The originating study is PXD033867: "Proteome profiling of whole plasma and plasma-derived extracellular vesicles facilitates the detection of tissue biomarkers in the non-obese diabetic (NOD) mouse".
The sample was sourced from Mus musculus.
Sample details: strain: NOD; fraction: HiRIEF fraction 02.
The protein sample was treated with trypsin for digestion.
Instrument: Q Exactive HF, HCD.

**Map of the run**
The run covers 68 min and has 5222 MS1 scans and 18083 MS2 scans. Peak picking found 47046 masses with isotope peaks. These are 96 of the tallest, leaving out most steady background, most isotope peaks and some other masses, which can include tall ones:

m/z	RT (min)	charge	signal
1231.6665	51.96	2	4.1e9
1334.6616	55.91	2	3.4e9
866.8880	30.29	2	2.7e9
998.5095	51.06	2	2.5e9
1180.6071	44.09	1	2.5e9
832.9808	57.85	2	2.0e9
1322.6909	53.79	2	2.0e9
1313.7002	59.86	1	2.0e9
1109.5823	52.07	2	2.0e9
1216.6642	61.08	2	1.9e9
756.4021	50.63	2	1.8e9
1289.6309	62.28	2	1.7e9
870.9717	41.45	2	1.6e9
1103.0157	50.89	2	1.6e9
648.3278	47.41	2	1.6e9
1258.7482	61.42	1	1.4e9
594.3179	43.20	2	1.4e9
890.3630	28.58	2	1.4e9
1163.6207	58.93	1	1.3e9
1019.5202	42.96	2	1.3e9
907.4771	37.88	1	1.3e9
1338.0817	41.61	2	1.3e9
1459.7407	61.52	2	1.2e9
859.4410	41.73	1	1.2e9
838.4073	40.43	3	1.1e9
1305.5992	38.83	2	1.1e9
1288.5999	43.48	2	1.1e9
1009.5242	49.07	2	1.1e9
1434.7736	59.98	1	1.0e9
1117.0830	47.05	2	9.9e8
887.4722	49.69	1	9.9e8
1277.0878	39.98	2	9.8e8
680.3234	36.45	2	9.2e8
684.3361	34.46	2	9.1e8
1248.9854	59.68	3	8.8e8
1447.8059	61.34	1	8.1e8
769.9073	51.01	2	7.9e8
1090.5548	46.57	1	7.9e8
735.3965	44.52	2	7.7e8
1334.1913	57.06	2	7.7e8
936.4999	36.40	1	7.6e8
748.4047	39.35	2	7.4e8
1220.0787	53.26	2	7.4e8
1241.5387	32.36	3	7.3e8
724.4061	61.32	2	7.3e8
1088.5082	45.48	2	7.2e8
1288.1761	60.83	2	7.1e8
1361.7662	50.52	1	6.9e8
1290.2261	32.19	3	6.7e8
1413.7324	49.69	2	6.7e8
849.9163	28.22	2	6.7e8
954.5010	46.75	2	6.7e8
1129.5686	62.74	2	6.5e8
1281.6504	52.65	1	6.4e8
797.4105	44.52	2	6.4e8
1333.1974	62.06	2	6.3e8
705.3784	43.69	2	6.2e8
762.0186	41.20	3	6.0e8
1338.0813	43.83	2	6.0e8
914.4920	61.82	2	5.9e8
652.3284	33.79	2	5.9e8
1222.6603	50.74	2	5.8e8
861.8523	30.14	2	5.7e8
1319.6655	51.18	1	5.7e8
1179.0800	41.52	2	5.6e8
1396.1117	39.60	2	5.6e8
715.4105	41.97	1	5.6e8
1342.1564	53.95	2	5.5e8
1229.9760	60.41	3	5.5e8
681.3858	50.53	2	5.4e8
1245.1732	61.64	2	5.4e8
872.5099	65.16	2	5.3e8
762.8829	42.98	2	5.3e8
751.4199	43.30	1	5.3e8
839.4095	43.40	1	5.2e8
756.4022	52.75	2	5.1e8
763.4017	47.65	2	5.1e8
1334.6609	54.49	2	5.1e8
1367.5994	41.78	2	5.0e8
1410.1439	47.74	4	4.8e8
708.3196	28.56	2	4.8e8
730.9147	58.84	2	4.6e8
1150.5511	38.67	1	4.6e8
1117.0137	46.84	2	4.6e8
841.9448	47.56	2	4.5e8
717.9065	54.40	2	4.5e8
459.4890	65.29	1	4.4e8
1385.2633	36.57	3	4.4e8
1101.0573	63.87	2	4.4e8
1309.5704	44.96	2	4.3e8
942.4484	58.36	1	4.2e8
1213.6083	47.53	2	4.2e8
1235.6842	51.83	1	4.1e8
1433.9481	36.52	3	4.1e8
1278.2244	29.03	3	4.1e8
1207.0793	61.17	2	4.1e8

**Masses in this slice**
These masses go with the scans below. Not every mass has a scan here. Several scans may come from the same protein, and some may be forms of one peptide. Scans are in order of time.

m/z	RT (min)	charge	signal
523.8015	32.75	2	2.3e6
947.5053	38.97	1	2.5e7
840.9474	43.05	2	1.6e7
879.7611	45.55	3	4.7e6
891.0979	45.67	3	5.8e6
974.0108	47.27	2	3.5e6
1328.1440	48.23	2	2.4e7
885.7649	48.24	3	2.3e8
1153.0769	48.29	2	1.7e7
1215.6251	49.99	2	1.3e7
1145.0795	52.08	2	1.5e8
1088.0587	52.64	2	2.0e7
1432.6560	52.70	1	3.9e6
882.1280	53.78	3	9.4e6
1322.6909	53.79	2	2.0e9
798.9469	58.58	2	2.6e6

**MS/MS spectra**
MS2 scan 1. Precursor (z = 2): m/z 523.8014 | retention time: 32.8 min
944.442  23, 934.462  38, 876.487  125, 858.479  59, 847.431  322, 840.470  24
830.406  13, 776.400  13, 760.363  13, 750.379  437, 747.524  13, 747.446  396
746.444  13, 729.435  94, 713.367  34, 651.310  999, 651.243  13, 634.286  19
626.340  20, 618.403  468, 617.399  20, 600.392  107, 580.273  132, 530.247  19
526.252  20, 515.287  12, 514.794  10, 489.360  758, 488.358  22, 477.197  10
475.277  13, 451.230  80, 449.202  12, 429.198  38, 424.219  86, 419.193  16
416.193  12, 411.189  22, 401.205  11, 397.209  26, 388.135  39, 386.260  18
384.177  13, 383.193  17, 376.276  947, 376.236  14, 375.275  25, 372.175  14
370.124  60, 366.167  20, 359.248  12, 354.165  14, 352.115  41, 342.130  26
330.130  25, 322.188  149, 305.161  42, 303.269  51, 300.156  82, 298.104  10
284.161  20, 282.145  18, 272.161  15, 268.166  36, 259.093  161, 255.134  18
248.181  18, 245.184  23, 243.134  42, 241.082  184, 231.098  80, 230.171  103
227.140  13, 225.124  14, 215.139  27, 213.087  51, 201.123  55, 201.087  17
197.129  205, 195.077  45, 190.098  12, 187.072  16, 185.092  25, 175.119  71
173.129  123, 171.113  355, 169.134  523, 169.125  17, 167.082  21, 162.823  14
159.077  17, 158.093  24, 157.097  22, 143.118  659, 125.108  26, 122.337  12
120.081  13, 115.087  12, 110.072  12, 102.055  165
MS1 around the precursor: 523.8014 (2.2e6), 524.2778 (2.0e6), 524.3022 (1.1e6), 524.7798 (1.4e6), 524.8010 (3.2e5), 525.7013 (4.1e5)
Suggested sequence: GLEEELK(tmt)
Posterior probability: 98%
Other possibilities: none found
Peak identities: 376.276 y1, 489.360 y2, 143.118 a2, 618.403 y3, 747.446 y4, 171.113 b2, 241.082 internal-EE-H2O, 102.055 immonium E, 259.093 internal-EE, 876.487 y5, 600.392 y3-H2O, 230.171 whole tag, 729.435 y4-H2O, 300.156 b3, 231.098 internal-EE-CO, 370.124 internal-EEE-H2O, 858.479 y5-H2O, 243.134 internal-LE, 388.135 internal-EEE, 429.198 b4, 215.139 internal-LE-CO, 411.189 b4-H2O, 282.145 b3-H2O, 272.161 a3, 354.165 internal-LEE-H2O, 372.175 internal-LEE, 225.124 internal-LE-H2O, 359.248 y1-NH3, 515.287 prec-NH3^2+, 401.205 a4, 514.794 prec-H2O^2+

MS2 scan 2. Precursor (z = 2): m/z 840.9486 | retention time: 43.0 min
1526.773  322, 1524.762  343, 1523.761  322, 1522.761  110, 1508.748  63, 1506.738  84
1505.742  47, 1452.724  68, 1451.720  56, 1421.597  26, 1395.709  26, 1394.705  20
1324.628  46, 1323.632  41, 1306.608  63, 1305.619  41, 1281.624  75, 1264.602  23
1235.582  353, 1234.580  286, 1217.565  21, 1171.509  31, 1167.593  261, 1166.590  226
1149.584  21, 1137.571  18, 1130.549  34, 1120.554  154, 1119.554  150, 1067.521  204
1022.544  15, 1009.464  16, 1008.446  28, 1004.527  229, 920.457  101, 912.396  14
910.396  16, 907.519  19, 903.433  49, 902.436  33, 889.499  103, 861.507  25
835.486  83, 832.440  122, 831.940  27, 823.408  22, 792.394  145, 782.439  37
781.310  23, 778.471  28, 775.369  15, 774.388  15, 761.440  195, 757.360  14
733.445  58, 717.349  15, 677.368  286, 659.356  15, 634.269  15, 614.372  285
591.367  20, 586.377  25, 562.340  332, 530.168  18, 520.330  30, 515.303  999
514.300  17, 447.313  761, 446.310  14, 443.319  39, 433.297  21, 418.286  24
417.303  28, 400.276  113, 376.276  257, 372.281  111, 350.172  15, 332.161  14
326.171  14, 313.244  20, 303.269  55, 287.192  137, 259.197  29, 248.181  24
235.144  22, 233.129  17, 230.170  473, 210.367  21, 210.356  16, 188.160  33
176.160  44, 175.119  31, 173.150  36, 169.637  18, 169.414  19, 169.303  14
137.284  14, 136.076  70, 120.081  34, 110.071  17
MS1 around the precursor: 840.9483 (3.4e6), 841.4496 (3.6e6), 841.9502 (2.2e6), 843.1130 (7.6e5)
Suggested sequence: (tmt)-GLDVFQDDDAK(tmt)
Posterior probability: 99%
Other possibilities: none found
Peak identities: 515.303 b3, 447.313 y2, 230.170 whole tag, 1235.582 b9 13C, 562.340 y3, 677.368 y4, 1234.580 b9, 614.372 b4, 1167.593 y8 13C, 376.276 y1, 1004.527 b7, 1166.590 y8, 1067.521 y7, 761.440 b5, 1120.554 b8 13C, 1119.554 b8, 792.394 y5, 287.192 b1, 832.440 prec-NH3^2+, 400.276 b2, 372.281 a2, 889.499 b6, 920.457 y6, 1281.624 y9, 733.445 a5, 903.433 y6-NH3, 1305.619 b10, 120.081 immonium F, 902.436 y6-H2O, 259.197 a1, 831.940 prec-H2O^2+, 1395.709 y10 13C, 861.507 a6, 586.377 a4, 1264.602 y9-NH3, 1217.565 b9-NH3, 1394.705 y10, 775.369 y5-NH3, 774.388 y5-H2O, 659.356 y4-H2O

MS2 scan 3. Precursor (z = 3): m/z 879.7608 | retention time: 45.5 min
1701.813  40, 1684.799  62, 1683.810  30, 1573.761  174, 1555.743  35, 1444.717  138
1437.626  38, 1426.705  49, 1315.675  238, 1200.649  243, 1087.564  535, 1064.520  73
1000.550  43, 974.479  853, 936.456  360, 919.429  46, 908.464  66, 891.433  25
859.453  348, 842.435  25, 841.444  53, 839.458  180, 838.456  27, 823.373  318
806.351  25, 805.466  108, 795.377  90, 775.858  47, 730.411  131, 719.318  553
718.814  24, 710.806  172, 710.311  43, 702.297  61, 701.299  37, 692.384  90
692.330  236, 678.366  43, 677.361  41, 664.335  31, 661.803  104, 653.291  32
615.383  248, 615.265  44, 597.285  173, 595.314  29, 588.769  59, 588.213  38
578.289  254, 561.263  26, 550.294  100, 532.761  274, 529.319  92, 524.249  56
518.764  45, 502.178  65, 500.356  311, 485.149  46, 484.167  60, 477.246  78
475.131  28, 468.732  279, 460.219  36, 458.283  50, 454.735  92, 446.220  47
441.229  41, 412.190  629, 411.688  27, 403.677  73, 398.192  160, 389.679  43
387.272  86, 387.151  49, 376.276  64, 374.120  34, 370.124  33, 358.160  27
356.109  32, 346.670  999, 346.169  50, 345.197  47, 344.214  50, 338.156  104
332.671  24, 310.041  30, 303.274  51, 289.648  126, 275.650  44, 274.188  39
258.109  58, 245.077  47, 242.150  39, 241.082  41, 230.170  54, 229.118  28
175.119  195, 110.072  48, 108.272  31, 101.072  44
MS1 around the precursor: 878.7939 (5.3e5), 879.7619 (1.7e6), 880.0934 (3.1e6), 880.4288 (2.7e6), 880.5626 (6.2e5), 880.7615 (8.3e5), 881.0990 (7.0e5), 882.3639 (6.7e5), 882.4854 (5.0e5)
Suggested sequence: (tmt)-NN(-nh3)HNMLQEEDLIDEDDILVR
Posterior probability: 70%
Other possibilities: something unlisted [30%]
Peak identities: 346.670 b4^2+, 974.479 y8, 412.190 b5^2+, 719.318 b10^2+, 1087.564 y9, 936.456 b6, 859.453 y7, 823.373 b5, 500.356 y4, 468.732 b6^2+, 532.761 b7^2+, 578.289 b3, 615.383 y5, 1200.649 y10, 1315.675 y11, 692.330 b4, 175.119 y1, 1573.761 y13, 597.285 b8^2+, 710.806 b10-NH3^2+, 1444.717 y12, 730.411 y6, 289.648 b3^2+, 338.156 b4-NH3^2+, 661.803 b9^2+, 550.294 a3, 795.377 a5, 387.272 y3, 1064.520 b7, 403.677 b5-NH3^2+, 908.464 a6, 502.178 internal-QEED, 1684.799 y14-NH3, 588.769 b8-NH3^2+, 258.109 internal-QE, 524.249 b7-NH3^2+, 230.170 whole tag, 841.444 y7-H2O, 344.214 b1, 387.151 internal-QEE, 1426.705 y12-H2O, 110.072 immonium H, 245.077 internal-ED, 775.858 b11^2+, 919.429 b6-NH3, 101.072 immonium Q, 710.311 b10-H2O^2+, 441.229 b2, 1701.813 y14, 242.150 internal-LQ, 274.188 y2, 1437.626 b10, 460.219 b6-NH3^2+, 1555.743 y13-H2O, 374.120 internal-EED, 356.109 internal-EED-H2O, 653.291 b9-NH3^2+, 664.335 a4, 1683.810 y14-H2O, 475.131 internal-DEDD, 229.118 internal-DL, 358.160 internal-EDL, 561.263 b3-NH3, 806.351 b5-NH3

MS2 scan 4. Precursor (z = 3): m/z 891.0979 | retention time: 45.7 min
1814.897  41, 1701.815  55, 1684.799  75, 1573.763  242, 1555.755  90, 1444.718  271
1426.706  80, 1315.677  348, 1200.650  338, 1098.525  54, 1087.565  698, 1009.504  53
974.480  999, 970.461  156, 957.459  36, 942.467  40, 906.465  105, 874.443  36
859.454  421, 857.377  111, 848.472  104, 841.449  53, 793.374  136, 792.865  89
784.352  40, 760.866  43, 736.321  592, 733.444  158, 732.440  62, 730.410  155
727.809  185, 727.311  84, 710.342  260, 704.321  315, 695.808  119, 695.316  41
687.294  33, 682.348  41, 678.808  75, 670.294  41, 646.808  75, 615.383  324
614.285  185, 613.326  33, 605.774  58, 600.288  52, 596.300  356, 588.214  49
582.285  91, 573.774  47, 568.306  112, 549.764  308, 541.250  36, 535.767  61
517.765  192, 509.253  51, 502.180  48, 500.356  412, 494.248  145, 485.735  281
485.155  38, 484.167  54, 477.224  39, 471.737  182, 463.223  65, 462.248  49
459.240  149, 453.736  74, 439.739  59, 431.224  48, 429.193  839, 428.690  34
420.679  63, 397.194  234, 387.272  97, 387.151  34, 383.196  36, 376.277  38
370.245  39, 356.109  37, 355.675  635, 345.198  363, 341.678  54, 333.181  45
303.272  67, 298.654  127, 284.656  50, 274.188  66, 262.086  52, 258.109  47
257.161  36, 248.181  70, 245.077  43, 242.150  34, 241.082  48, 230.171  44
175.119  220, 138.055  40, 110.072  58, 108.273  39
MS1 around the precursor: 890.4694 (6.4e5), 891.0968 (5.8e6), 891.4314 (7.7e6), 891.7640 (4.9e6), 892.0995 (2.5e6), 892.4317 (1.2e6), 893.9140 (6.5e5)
Suggested sequence: (tmt)-N(deam)NHNM(ox)LQEEDLIDEDDILVR
Posterior probability: 98%
Other possibilities: none found
Peak identities: 974.480 y8, 429.193 b5^2+, 1087.565 y9, 355.675 b4^2+, 736.321 b10^2+, 859.454 y7, 500.356 y4, 345.198 b1, 596.300 b3, 1315.677 y11, 1200.650 y10, 615.383 y5, 549.764 b7^2+, 485.735 b6^2+, 1444.718 y12, 710.342 b4, 1573.763 y13, 175.119 y1, 614.285 b8^2+, 727.809 b10-NH3^2+, 970.461 b6, 730.410 y6, 459.240 b2, 298.654 b3^2+, 568.306 a3, 857.377 b5, 906.465 b6-CH4SO, 387.272 y3, 1555.755 y13-H2O, 792.865 b11^2+, 727.311 b10-H2O^2+, 1426.706 y12-H2O, 1684.799 y14-NH3, 678.808 b9^2+, 274.188 y2, 420.679 b5-NH3^2+, 110.072 immonium H, 605.774 b8-NH3^2+, 1701.815 y14, 1098.525 b7, 841.449 y7-H2O, 262.086 internal-NM(ox), 502.180 internal-QEED, 258.109 internal-QE, 230.171 whole tag, 245.077 internal-ED, 1814.897 y15, 682.348 a4, 670.294 b9-NH3^2+, 942.467 a6, 784.352 b11-NH3^2+, 477.224 b6-NH3^2+, 370.245 y3-NH3, 957.459 y8-NH3, 257.161 y2-NH3, 541.250 b7-NH3^2+, 242.150 internal-LQ, 387.151 internal-QEE

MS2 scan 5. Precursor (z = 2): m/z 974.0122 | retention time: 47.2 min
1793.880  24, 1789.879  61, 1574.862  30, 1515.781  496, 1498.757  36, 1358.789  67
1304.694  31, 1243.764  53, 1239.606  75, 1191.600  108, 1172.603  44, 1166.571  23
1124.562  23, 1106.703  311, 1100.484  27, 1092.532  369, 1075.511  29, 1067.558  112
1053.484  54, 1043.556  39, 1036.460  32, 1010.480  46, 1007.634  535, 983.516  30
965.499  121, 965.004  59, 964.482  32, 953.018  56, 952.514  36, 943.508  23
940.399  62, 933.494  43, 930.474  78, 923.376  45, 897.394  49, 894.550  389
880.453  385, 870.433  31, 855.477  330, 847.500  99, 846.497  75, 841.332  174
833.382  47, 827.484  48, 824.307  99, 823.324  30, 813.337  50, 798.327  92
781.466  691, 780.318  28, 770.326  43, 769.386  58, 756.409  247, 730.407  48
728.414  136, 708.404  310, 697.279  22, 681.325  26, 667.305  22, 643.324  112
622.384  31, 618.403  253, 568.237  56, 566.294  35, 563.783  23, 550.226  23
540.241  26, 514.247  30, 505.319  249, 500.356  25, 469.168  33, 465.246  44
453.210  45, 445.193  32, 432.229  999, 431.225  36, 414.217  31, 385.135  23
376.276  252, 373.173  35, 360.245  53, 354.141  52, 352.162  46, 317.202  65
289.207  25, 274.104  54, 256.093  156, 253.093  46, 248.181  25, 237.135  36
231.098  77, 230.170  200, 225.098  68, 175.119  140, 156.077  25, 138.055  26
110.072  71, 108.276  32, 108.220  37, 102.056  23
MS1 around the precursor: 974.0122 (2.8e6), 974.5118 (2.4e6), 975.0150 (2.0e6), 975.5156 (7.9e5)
Suggested sequence: (tmt)-SDPNIVPDGDFSSLVR
Posterior probability: 90%
Other possibilities: none found
Peak identities: 432.229 b2, 1515.781 y14, 880.453 y8, 1092.532 y10, 855.477 b6, 708.404 y6, 756.409 b5, 230.170 whole tag, 175.119 y1, 728.414 a5, 965.499 prec-NH3^2+, 643.324 b4, 1067.558 b8, 1191.600 y11, 1239.606 b10, 317.202 b1, 965.004 prec-H2O^2+, 827.484 a6, 1498.757 y14-NH3, 1304.694 y12, 414.217 b2-H2O, 1075.511 y10-NH3, 289.207 a1, 385.135 internal-PDGD

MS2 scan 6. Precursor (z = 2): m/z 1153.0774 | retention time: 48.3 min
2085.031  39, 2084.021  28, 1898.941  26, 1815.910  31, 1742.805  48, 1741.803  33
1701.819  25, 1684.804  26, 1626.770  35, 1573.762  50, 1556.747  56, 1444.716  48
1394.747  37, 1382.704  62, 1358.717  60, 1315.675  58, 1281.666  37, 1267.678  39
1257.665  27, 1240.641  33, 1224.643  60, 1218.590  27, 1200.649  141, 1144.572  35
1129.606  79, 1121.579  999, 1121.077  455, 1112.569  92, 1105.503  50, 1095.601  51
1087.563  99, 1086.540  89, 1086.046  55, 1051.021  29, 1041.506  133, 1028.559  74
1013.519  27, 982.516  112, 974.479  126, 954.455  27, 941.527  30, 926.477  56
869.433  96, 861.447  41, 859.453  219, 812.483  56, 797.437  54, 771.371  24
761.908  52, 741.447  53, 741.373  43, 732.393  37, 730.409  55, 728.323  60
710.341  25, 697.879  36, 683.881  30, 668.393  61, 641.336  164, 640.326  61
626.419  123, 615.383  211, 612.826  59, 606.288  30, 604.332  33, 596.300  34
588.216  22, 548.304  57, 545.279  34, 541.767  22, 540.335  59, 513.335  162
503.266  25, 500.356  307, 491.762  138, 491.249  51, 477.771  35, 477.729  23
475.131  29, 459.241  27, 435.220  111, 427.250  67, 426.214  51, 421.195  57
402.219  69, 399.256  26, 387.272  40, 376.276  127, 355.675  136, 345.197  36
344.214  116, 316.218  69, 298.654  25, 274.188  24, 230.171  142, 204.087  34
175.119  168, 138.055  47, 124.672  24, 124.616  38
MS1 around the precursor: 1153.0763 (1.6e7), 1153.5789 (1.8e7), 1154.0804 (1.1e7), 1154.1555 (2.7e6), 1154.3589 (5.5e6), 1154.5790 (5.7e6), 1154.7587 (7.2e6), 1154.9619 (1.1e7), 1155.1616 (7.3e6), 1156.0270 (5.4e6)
Relative to scan 4, this peptide measures about 366.13 Da lighter. Shared peaks include that scan's y7, y8, y9, y10, y11, y12, y13 and y14. Moved by the same mass: scan 4's b4 to 344.214 (b1 here), b5 to 491.249 (b2 here), b6 to 604.332 (b3 here), b7 to 732.393 (b4 here).
Suggested sequence: (tmt)-NM(ox)LQEEDLIDEDDILVR
Posterior probability: 99%
Other possibilities: none found
Peak identities: 1121.579 prec-CH4SO^2+ 13C, 1121.077 prec-CH4SO^2+, 500.356 y4, 859.453 y7, 615.383 y5, 175.119 y1, 230.171 whole tag, 1200.649 y10, 1041.506 b7-CH4SO, 974.479 y8, 344.214 b1, 1087.563 y9, 316.218 a1, 427.250 b2-CH4SO, 1382.704 b10-CH4SO, 668.393 b4-CH4SO, 540.335 b3-CH4SO, 1315.675 y11, 926.477 b6-CH4SO, 1556.747 y13-NH3, 730.409 y6, 797.437 b5-CH4SO, 491.249 b2, 1573.762 y13, 1105.503 b7, 1742.805 b13-CH4SO 13C, 1444.716 y12, 387.272 y3, 1267.678 b9-CH4SO, 732.393 b4, 1144.572 prec-NH3^2+, 1626.770 b12-CH4SO, 604.332 b3, 1741.803 b13-CH4SO, 475.131 internal-DEDD, 1218.590 b8, 1684.804 y14-NH3, 1701.819 y14, 274.188 y2

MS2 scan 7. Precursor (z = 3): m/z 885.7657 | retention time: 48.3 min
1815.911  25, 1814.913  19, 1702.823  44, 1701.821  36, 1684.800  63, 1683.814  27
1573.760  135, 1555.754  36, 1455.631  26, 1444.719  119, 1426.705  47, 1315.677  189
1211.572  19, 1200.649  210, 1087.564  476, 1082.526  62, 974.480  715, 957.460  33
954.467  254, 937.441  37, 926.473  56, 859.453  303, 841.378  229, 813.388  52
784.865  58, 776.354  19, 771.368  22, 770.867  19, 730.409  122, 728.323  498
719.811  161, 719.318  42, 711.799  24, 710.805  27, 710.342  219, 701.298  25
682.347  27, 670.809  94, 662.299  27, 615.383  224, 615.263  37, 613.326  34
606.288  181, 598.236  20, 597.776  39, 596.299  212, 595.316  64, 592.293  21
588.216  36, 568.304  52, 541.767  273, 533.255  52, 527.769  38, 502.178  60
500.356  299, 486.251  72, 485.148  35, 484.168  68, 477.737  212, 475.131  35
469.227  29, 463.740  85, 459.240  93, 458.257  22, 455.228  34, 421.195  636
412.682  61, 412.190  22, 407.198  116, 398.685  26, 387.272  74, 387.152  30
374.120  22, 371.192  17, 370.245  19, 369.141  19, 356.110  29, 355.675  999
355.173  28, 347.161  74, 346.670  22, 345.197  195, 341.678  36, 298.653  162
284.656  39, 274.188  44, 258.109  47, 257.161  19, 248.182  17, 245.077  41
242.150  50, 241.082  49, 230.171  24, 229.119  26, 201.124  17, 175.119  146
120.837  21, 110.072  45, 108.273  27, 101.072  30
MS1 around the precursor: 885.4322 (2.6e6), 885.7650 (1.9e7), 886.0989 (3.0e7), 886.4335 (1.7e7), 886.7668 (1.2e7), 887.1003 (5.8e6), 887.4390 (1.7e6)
Compared with scan 4, this peptide measures about 16.00 Da lighter. Recurring here: that scan's y8, y9, y10, y11, y12, y13, y14 and y15. Moved by the same mass, divided by the ion's charge: scan 4's b5 to 841.378, b5^2+ to 421.195, b6 to 954.467, b6^2+ to 477.737, b7 to 1082.526.
Suggested sequence: (tmt)-N(deam)NHNMLQEEDLIDEDDILVR
Posterior probability: 95%
Other possibilities: none found
Peak identities: 355.675 b4^2+, 974.480 y8, 421.195 b5^2+, 728.323 b10^2+, 1087.564 y9, 859.453 y7, 500.356 y4, 541.767 b7^2+, 954.467 b6, 841.378 b5, 615.383 y5, 710.342 b4, 596.299 b3, 477.737 b6^2+, 1200.649 y10, 345.197 b1, 1315.677 y11, 606.288 b8^2+, 298.653 b3^2+, 719.811 b10-NH3^2+, 175.119 y1, 1573.760 y13, 730.409 y6, 1444.719 y12, 670.809 b9^2+, 459.240 b2, 387.272 y3, 347.161 b4-NH3^2+, 1684.800 y14-NH3, 1082.526 b7, 412.682 b5-NH3^2+, 502.178 internal-QEED, 784.865 b11^2+, 926.473 a6, 568.304 a3, 813.388 a5, 533.255 b7-NH3^2+, 242.150 internal-LQ, 1426.705 y12-H2O, 258.109 internal-QE, 110.072 immonium H, 1702.823 y14 13C, 274.188 y2, 719.318 b10-H2O^2+, 245.077 internal-ED, 597.776 b8-NH3^2+, 937.441 b6-NH3, 1555.754 y13-H2O, 1701.821 y14, 475.131 internal-DEDD, 957.460 y8-NH3, 387.152 internal-QEE, 101.072 immonium Q, 356.110 internal-EED-H2O, 469.227 b6-NH3^2+, 682.347 a4, 662.299 b9-NH3^2+, 1683.814 y14-H2O, 229.119 internal-DL, 1455.631 b10, 1815.911 y15 13C, 230.171 whole tag, 374.120 internal-EED, 346.670 b4-H2O^2+, 412.190 b5-H2O^2+, 257.161 y2-NH3, 369.141 internal-QEE-H2O, 1814.913 y15, 1211.572 b8, 776.354 b11-NH3^2+, 370.245 y3-NH3, 371.192 internal-LQE, 201.124 internal-DL-CO

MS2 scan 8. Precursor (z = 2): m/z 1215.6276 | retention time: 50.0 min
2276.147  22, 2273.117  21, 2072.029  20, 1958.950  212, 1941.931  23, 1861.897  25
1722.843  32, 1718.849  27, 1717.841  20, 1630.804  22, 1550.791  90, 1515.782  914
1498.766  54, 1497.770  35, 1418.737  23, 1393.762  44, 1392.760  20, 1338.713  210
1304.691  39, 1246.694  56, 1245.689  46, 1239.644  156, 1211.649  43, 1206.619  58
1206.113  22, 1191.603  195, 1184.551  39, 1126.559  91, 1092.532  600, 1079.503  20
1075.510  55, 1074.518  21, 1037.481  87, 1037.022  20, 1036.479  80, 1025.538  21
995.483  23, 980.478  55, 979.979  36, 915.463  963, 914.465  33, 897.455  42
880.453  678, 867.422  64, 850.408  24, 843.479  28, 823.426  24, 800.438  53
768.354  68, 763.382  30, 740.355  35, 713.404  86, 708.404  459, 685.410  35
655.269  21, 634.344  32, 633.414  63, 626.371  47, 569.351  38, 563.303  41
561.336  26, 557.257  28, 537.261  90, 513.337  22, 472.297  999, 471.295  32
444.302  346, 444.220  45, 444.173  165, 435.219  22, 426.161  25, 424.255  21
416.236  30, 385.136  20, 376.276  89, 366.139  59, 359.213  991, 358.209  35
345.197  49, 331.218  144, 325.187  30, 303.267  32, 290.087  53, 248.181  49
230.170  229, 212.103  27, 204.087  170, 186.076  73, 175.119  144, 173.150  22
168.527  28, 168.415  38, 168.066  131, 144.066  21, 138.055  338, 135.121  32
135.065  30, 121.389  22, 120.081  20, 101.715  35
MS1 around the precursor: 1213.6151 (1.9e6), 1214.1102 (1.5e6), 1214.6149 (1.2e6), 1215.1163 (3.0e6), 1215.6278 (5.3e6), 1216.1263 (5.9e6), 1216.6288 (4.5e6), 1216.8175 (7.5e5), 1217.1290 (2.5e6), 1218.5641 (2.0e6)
Compared with scan 5, this peptide measures about 483.23 Da heavier. Shared peaks include that scan's y1, y6, y8, y10, y11, y12 and y14. Moved by the same mass: that scan's b1 to 800.438 (b6 here), b2 to 915.463 (b7 here), b4 to 1126.559 (b9 here), b5 to 1239.644 (b10 here), b6 to 1338.713 (b11 here).
Suggested sequence: (tmt)-EIPGSSDPNIVPDGDFSSLVR
Posterior probability: 99%
Other possibilities: none found
Peak identities: 472.297 b2, 359.213 b1, 915.463 b7, 1515.782 y14, 880.453 y8, 1092.532 y10, 708.404 y6, 444.302 a2, 230.170 whole tag, 1958.950 y19, 1338.713 b11, 1191.603 y11, 444.173 internal-PGSSD, 1239.644 b10, 175.119 y1, 331.218 a1, 1126.559 b9, 1550.791 b13, 713.404 b5, 1206.619 prec-H2O^2+, 1075.510 y10-NH3, 980.478 y19^2+ 13C, 1498.766 y14-NH3, 800.438 b6, 626.371 b4, 1211.649 a10, 897.455 b7-H2O, 1304.691 y12, 569.351 b3, 979.979 y19^2+, 1497.770 y14-H2O, 685.410 a5, 1722.843 b15, 325.187 internal-PNI, 212.103 internal-PN, 1718.849 y16 13C, 561.336 y5, 1861.897 y18, 823.426 y7, 1418.737 y13, 1941.931 y19-NH3, 995.483 y9, 1630.804 y15, 424.255 internal-PNIV, 1074.518 y10-H2O, 120.081 immonium F, 1717.841 y16, 385.136 internal-PDGD, 2072.029 y20

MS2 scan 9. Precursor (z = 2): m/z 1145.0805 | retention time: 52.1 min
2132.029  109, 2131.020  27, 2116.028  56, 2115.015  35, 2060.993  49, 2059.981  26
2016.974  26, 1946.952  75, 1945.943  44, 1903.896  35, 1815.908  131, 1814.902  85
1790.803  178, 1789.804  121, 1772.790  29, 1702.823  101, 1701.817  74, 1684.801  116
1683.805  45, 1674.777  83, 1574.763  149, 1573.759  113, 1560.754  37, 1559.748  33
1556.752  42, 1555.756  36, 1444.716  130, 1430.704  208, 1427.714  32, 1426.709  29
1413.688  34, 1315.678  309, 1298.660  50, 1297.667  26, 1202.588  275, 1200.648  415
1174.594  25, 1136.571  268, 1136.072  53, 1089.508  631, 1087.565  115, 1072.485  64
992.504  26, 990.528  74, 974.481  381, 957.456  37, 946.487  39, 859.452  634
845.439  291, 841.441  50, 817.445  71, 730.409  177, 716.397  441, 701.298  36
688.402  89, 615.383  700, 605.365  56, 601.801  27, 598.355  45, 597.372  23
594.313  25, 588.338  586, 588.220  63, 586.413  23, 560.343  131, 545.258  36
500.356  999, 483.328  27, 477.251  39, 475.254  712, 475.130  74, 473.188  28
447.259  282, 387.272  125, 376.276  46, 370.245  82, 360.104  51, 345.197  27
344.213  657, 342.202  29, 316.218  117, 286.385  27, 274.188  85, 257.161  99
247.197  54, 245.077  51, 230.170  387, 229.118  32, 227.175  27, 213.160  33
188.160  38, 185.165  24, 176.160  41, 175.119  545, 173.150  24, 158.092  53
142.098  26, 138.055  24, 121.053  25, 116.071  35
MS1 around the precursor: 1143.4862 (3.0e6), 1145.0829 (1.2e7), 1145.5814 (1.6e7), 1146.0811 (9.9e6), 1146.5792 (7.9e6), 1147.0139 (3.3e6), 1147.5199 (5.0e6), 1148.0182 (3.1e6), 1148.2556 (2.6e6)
Relative to scan 6, this peptide measures about 15.99 Da lighter. Shared peaks include scan 6's y5, y6, y7, y9, y10, y12, y13 and y14. Shifted by that mass: scan 6's b2 to 475.254, b3 to 588.338, b4 to 716.397, b7 to 1089.508, b8 to 1202.588.
Suggested sequence: (tmt)-NMLQEEDLIDEDDILVR
Posterior probability: 99%
Other possibilities: none found
Peak identities: 500.356 y4, 475.254 b2, 615.383 y5, 344.213 b1, 859.452 y7, 1089.508 b7, 588.338 b3, 175.119 y1, 716.397 b4, 1200.648 y10, 230.170 whole tag, 974.481 b6, 1315.678 b9, 845.439 b5, 447.259 a2, 1202.588 b8, 1136.571 prec-NH3^2+, 1430.704 b10, 1790.803 b13 13C, 730.409 y6, 1574.763 y13 13C, 1815.908 y15 13C, 560.343 a3, 1444.716 y12, 387.272 y3, 1789.804 b13, 316.218 a1, 1684.801 y14-NH3, 1087.565 y9, 1573.759 y13, 1702.823 y14 13C, 257.161 y2-NH3, 688.402 a4, 274.188 y2, 1814.902 y15, 1674.777 b12, 370.245 y3-NH3, 1946.952 y16 13C, 475.130 internal-DEDD, 1701.817 y14, 817.445 a5, 1072.485 b7-NH3, 158.092 y1-NH3, 1136.072 prec-H2O^2+, 245.077 internal-ED, 360.104 internal-DED, 841.441 y7-H2O, 1298.660 b9-NH3, 598.355 y5-NH3, 1683.805 y14-H2O, 1945.943 y16, 1556.752 y13-H2O 13C, 946.487 a6, 1560.754 b11 13C, 957.456 b6-NH3, 1555.756 y13-H2O, 1413.688 b10-NH3, 1559.748 b11, 213.160 internal-LV, 1427.714 y12-H2O 13C, 229.118 internal-DL, 342.202 internal-DLI, 1426.709 y12-H2O, 473.188 internal-IDED, 483.328 y4-NH3, 227.175 internal-LI, 1297.667 b9-H2O, 1174.594 a8, 185.165 internal-LV-CO, 597.372 y5-H2O

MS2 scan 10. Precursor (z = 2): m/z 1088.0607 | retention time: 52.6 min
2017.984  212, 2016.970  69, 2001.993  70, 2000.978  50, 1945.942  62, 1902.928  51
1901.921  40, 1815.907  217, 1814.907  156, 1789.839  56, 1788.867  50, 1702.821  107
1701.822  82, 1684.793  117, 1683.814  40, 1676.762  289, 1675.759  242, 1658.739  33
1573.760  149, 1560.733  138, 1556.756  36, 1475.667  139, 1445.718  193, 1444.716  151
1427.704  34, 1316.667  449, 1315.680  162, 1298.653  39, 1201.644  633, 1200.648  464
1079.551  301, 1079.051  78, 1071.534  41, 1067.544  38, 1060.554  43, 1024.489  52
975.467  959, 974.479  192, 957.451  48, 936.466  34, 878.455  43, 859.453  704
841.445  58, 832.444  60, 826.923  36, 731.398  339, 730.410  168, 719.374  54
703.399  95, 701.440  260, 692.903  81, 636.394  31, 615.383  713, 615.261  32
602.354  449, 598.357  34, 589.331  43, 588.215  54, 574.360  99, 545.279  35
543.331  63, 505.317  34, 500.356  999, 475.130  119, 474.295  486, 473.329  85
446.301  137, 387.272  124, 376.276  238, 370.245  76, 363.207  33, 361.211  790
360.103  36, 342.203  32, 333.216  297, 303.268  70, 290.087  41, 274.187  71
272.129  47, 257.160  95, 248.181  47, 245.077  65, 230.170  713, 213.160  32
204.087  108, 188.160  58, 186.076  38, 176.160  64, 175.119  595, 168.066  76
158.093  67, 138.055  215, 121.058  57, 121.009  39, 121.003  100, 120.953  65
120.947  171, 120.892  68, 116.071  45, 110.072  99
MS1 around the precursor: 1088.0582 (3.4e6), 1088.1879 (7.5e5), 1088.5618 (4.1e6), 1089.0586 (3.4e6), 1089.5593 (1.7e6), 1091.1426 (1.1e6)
Against scan 9, the neutral mass is about 114.04 Da lighter. Recurring here: that scan's y5, y6, y7, y10, y12, y13, y14 and y15. Shifted by that mass: that scan's b2 to 361.211 (b1 here), b3 to 474.295 (b2 here), b4 to 602.354 (b3 here), b5 to 731.398 (b4 here), b7 to 975.467 (b6 here).
Suggested sequence: (tmt)-MLQEEDLIDEDDILVR
Posterior probability: 99%
Other possibilities: none found
Peak identities: 500.356 y4, 975.467 b6, 361.211 b1, 615.383 y5, 230.170 whole tag, 859.453 y7, 1201.644 b8, 175.119 y1, 474.295 b2, 1200.648 y10, 602.354 b3, 1316.667 b9, 731.398 b4, 1079.551 prec-NH3^2+, 333.216 a1, 1676.762 b12 13C, 1675.759 b12, 1815.907 y15 13C, 1445.718 y12 13C, 974.479 y8, 730.410 y6, 1315.680 y11, 1814.907 y15, 1444.716 y12, 1573.760 y13, 1560.733 b11, 446.301 a2, 387.272 y3, 475.130 internal-DEDD, 1684.793 y14-NH3, 1702.821 y14 13C, 574.360 a3, 257.160 y2-NH3, 703.399 a4, 1701.822 y14, 1079.051 prec-H2O^2+, 370.245 y3-NH3, 274.187 y2, 158.093 y1-NH3, 245.077 internal-ED, 841.445 y7-H2O, 1902.928 b14 13C, 957.451 b6-H2O, 1071.534 b7-NH3, 1683.814 y14-H2O, 1901.921 b14, 1298.653 b9-H2O, 360.103 internal-DED, 598.357 y5-NH3, 1427.704 b10-H2O, 1658.739 b12-NH3, 213.160 internal-LV, 342.203 internal-DLI

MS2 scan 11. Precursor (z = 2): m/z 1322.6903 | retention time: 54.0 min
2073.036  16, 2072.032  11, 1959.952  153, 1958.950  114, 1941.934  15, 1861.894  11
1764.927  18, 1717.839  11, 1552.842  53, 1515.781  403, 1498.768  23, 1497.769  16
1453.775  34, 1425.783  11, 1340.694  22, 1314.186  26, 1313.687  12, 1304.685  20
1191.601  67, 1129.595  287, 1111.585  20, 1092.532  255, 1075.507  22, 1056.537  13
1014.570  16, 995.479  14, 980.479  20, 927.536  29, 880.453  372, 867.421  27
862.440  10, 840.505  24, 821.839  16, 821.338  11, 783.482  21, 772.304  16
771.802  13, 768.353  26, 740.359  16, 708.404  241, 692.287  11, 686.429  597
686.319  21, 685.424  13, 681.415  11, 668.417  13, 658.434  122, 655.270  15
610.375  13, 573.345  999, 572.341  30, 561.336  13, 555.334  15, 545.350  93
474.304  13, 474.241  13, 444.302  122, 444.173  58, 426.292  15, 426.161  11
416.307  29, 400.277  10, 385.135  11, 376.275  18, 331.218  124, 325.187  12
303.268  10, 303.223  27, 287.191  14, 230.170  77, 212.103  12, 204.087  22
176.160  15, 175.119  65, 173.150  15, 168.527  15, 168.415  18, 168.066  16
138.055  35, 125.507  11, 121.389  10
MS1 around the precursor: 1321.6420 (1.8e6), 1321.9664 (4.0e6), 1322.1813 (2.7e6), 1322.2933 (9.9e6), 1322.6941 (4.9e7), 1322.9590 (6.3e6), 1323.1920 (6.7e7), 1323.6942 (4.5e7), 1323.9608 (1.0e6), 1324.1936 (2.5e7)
Against scan 8, this peptide measures about 214.13 Da heavier. Recurring here: that scan's y10, y11, y12, y14, y16, y18, y19 and y20. Shifted by that mass: that scan's b1 to 573.345 (b3 here), b2 to 686.429 (b4 here), b3 to 783.482 (b5 here), b4 to 840.505 (b6 here), b5 to 927.536 (b7 here).
Suggested sequence: (tmt)-TLEIPGSSDPNIVPDGDFSSLVR
Posterior probability: 99%
Other possibilities: none found
Peak identities: 573.345 b3, 686.429 b4, 1515.781 y14, 880.453 y8, 1129.595 b9, 1092.532 y10, 708.404 y6, 1959.952 y19 13C, 331.218 b1, 658.434 a4, 444.302 b2, 1958.950 y19, 545.350 a3, 230.170 whole tag, 1191.601 y11, 175.119 y1, 444.173 internal-PGSSD, 1552.842 b13, 1453.775 b12, 416.307 a2, 927.536 b7, 303.223 a1, 1314.186 prec-NH3^2+, 840.505 b6, 1498.768 y14-NH3, 1340.694 b11, 1075.507 y10-NH3, 783.482 b5, 1111.585 b9-H2O, 1304.685 y12, 1764.927 b15, 1014.570 b8, 2073.036 y20 13C, 1497.769 y14-H2O, 1941.934 y19-NH3, 426.292 b2-H2O, 555.334 b3-H2O, 995.479 y9, 561.336 y5, 474.304 y4, 668.417 b4-H2O, 212.103 internal-PN, 1313.687 prec-H2O^2+, 325.187 internal-PNI, 385.135 internal-PDGD, 2072.032 y20, 1425.783 a12, 1861.894 y18, 1717.839 y16, 862.440 y8-H2O

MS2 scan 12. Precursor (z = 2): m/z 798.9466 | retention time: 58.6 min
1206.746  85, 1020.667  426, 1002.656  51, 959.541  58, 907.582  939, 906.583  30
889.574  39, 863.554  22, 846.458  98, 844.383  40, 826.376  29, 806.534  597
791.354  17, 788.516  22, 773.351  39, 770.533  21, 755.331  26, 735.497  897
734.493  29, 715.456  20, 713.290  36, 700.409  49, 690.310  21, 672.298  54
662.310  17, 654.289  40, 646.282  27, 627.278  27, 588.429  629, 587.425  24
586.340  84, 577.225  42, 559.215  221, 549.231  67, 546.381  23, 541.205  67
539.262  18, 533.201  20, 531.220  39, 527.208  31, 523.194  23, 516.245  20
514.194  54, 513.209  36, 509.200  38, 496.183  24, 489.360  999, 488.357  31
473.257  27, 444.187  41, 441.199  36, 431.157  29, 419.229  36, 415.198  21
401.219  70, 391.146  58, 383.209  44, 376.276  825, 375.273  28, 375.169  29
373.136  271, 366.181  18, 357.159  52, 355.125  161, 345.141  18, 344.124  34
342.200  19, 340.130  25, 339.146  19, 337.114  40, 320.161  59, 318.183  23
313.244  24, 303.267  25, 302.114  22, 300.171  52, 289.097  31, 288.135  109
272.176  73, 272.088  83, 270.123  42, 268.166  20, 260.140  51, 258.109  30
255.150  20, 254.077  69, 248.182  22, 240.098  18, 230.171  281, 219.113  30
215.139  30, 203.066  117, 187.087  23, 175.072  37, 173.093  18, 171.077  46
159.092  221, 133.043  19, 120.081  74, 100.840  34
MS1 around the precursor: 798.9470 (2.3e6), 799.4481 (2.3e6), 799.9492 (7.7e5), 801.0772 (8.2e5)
Suggested sequence: DSSTWLTAFVLK(tmt)
Posterior probability: 99%
Other possibilities: none found
Peak identities: 489.360 y2, 907.582 y6, 735.497 y4, 376.276 y1, 588.429 y3, 806.534 y5, 1020.667 y7, 230.171 whole tag, 373.136 b4-H2O, 159.092 immonium W, 559.215 b5-H2O, 203.066 b2, 288.135 internal-TW, 1206.746 y8, 272.088 b3-H2O, 120.081 immonium F, 272.176 internal-WL-CO, 401.219 internal-TWL, 549.231 a5, 320.161 internal-TAF, 391.146 b4, 672.298 b6-H2O, 300.171 internal-WL, 357.159 internal-STW-H2O, 260.140 internal-TW-CO, 1002.656 y7-H2O, 383.209 internal-TWL-H2O, 577.225 b5, 270.123 internal-TW-H2O, 844.383 b8-H2O, 889.574 y6-H2O, 773.351 b7-H2O, 175.072 a2, 419.229 internal-TAFV, 219.113 internal-AF, 215.139 internal-LT, 375.169 internal-STW, 318.183 internal-AFV, 690.310 b6, 173.093 internal-TA, 662.310 a6, 791.354 b7

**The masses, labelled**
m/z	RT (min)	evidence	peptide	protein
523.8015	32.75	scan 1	GLEEELK(tmt)	C4b (or a close relative)
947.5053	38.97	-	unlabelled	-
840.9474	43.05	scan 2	(tmt)-GLDVFQDDDAK(tmt)	C4b
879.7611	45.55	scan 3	(tmt)-NN(-nh3)HNMLQEEDLIDEDDILVR (uncertain)	C4b, if the peptide is right
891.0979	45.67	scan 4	(tmt)-N(deam)NHNM(ox)LQEEDLIDEDDILVR	C4b
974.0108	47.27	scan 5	(tmt)-SDPNIVPDGDFSSLVR	C4b
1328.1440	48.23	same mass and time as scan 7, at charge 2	(tmt)-N(deam)NHNMLQEEDLIDEDDILVR	C4b
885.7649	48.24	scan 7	(tmt)-N(deam)NHNMLQEEDLIDEDDILVR	C4b
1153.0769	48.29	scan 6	(tmt)-NM(ox)LQEEDLIDEDDILVR	C4b
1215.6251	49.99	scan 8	(tmt)-EIPGSSDPNIVPDGDFSSLVR	C4b
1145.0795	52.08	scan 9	(tmt)-NMLQEEDLIDEDDILVR	C4b
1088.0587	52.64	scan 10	(tmt)-MLQEEDLIDEDDILVR	C4b
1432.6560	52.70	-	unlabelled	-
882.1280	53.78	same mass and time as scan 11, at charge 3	(tmt)-TLEIPGSSDPNIVPDGDFSSLVR	C4b
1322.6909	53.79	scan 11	(tmt)-TLEIPGSSDPNIVPDGDFSSLVR	C4b
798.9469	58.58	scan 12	DSSTWLTAFVLK(tmt)	C4b (or a close relative)

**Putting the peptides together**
- Scans 1, 2, 4, 5, 6, 7, 8, 9, 10, 11 and 12: 9 peptides of Complement C4-B (C4b, P01029). These scans cover residues 754-773, 953-975, 1069-1080, 1148-1158 and 1349-1355 of its 1738 residues. 2 of the peptides could also come from a close relative. Scan 3 may belong here too.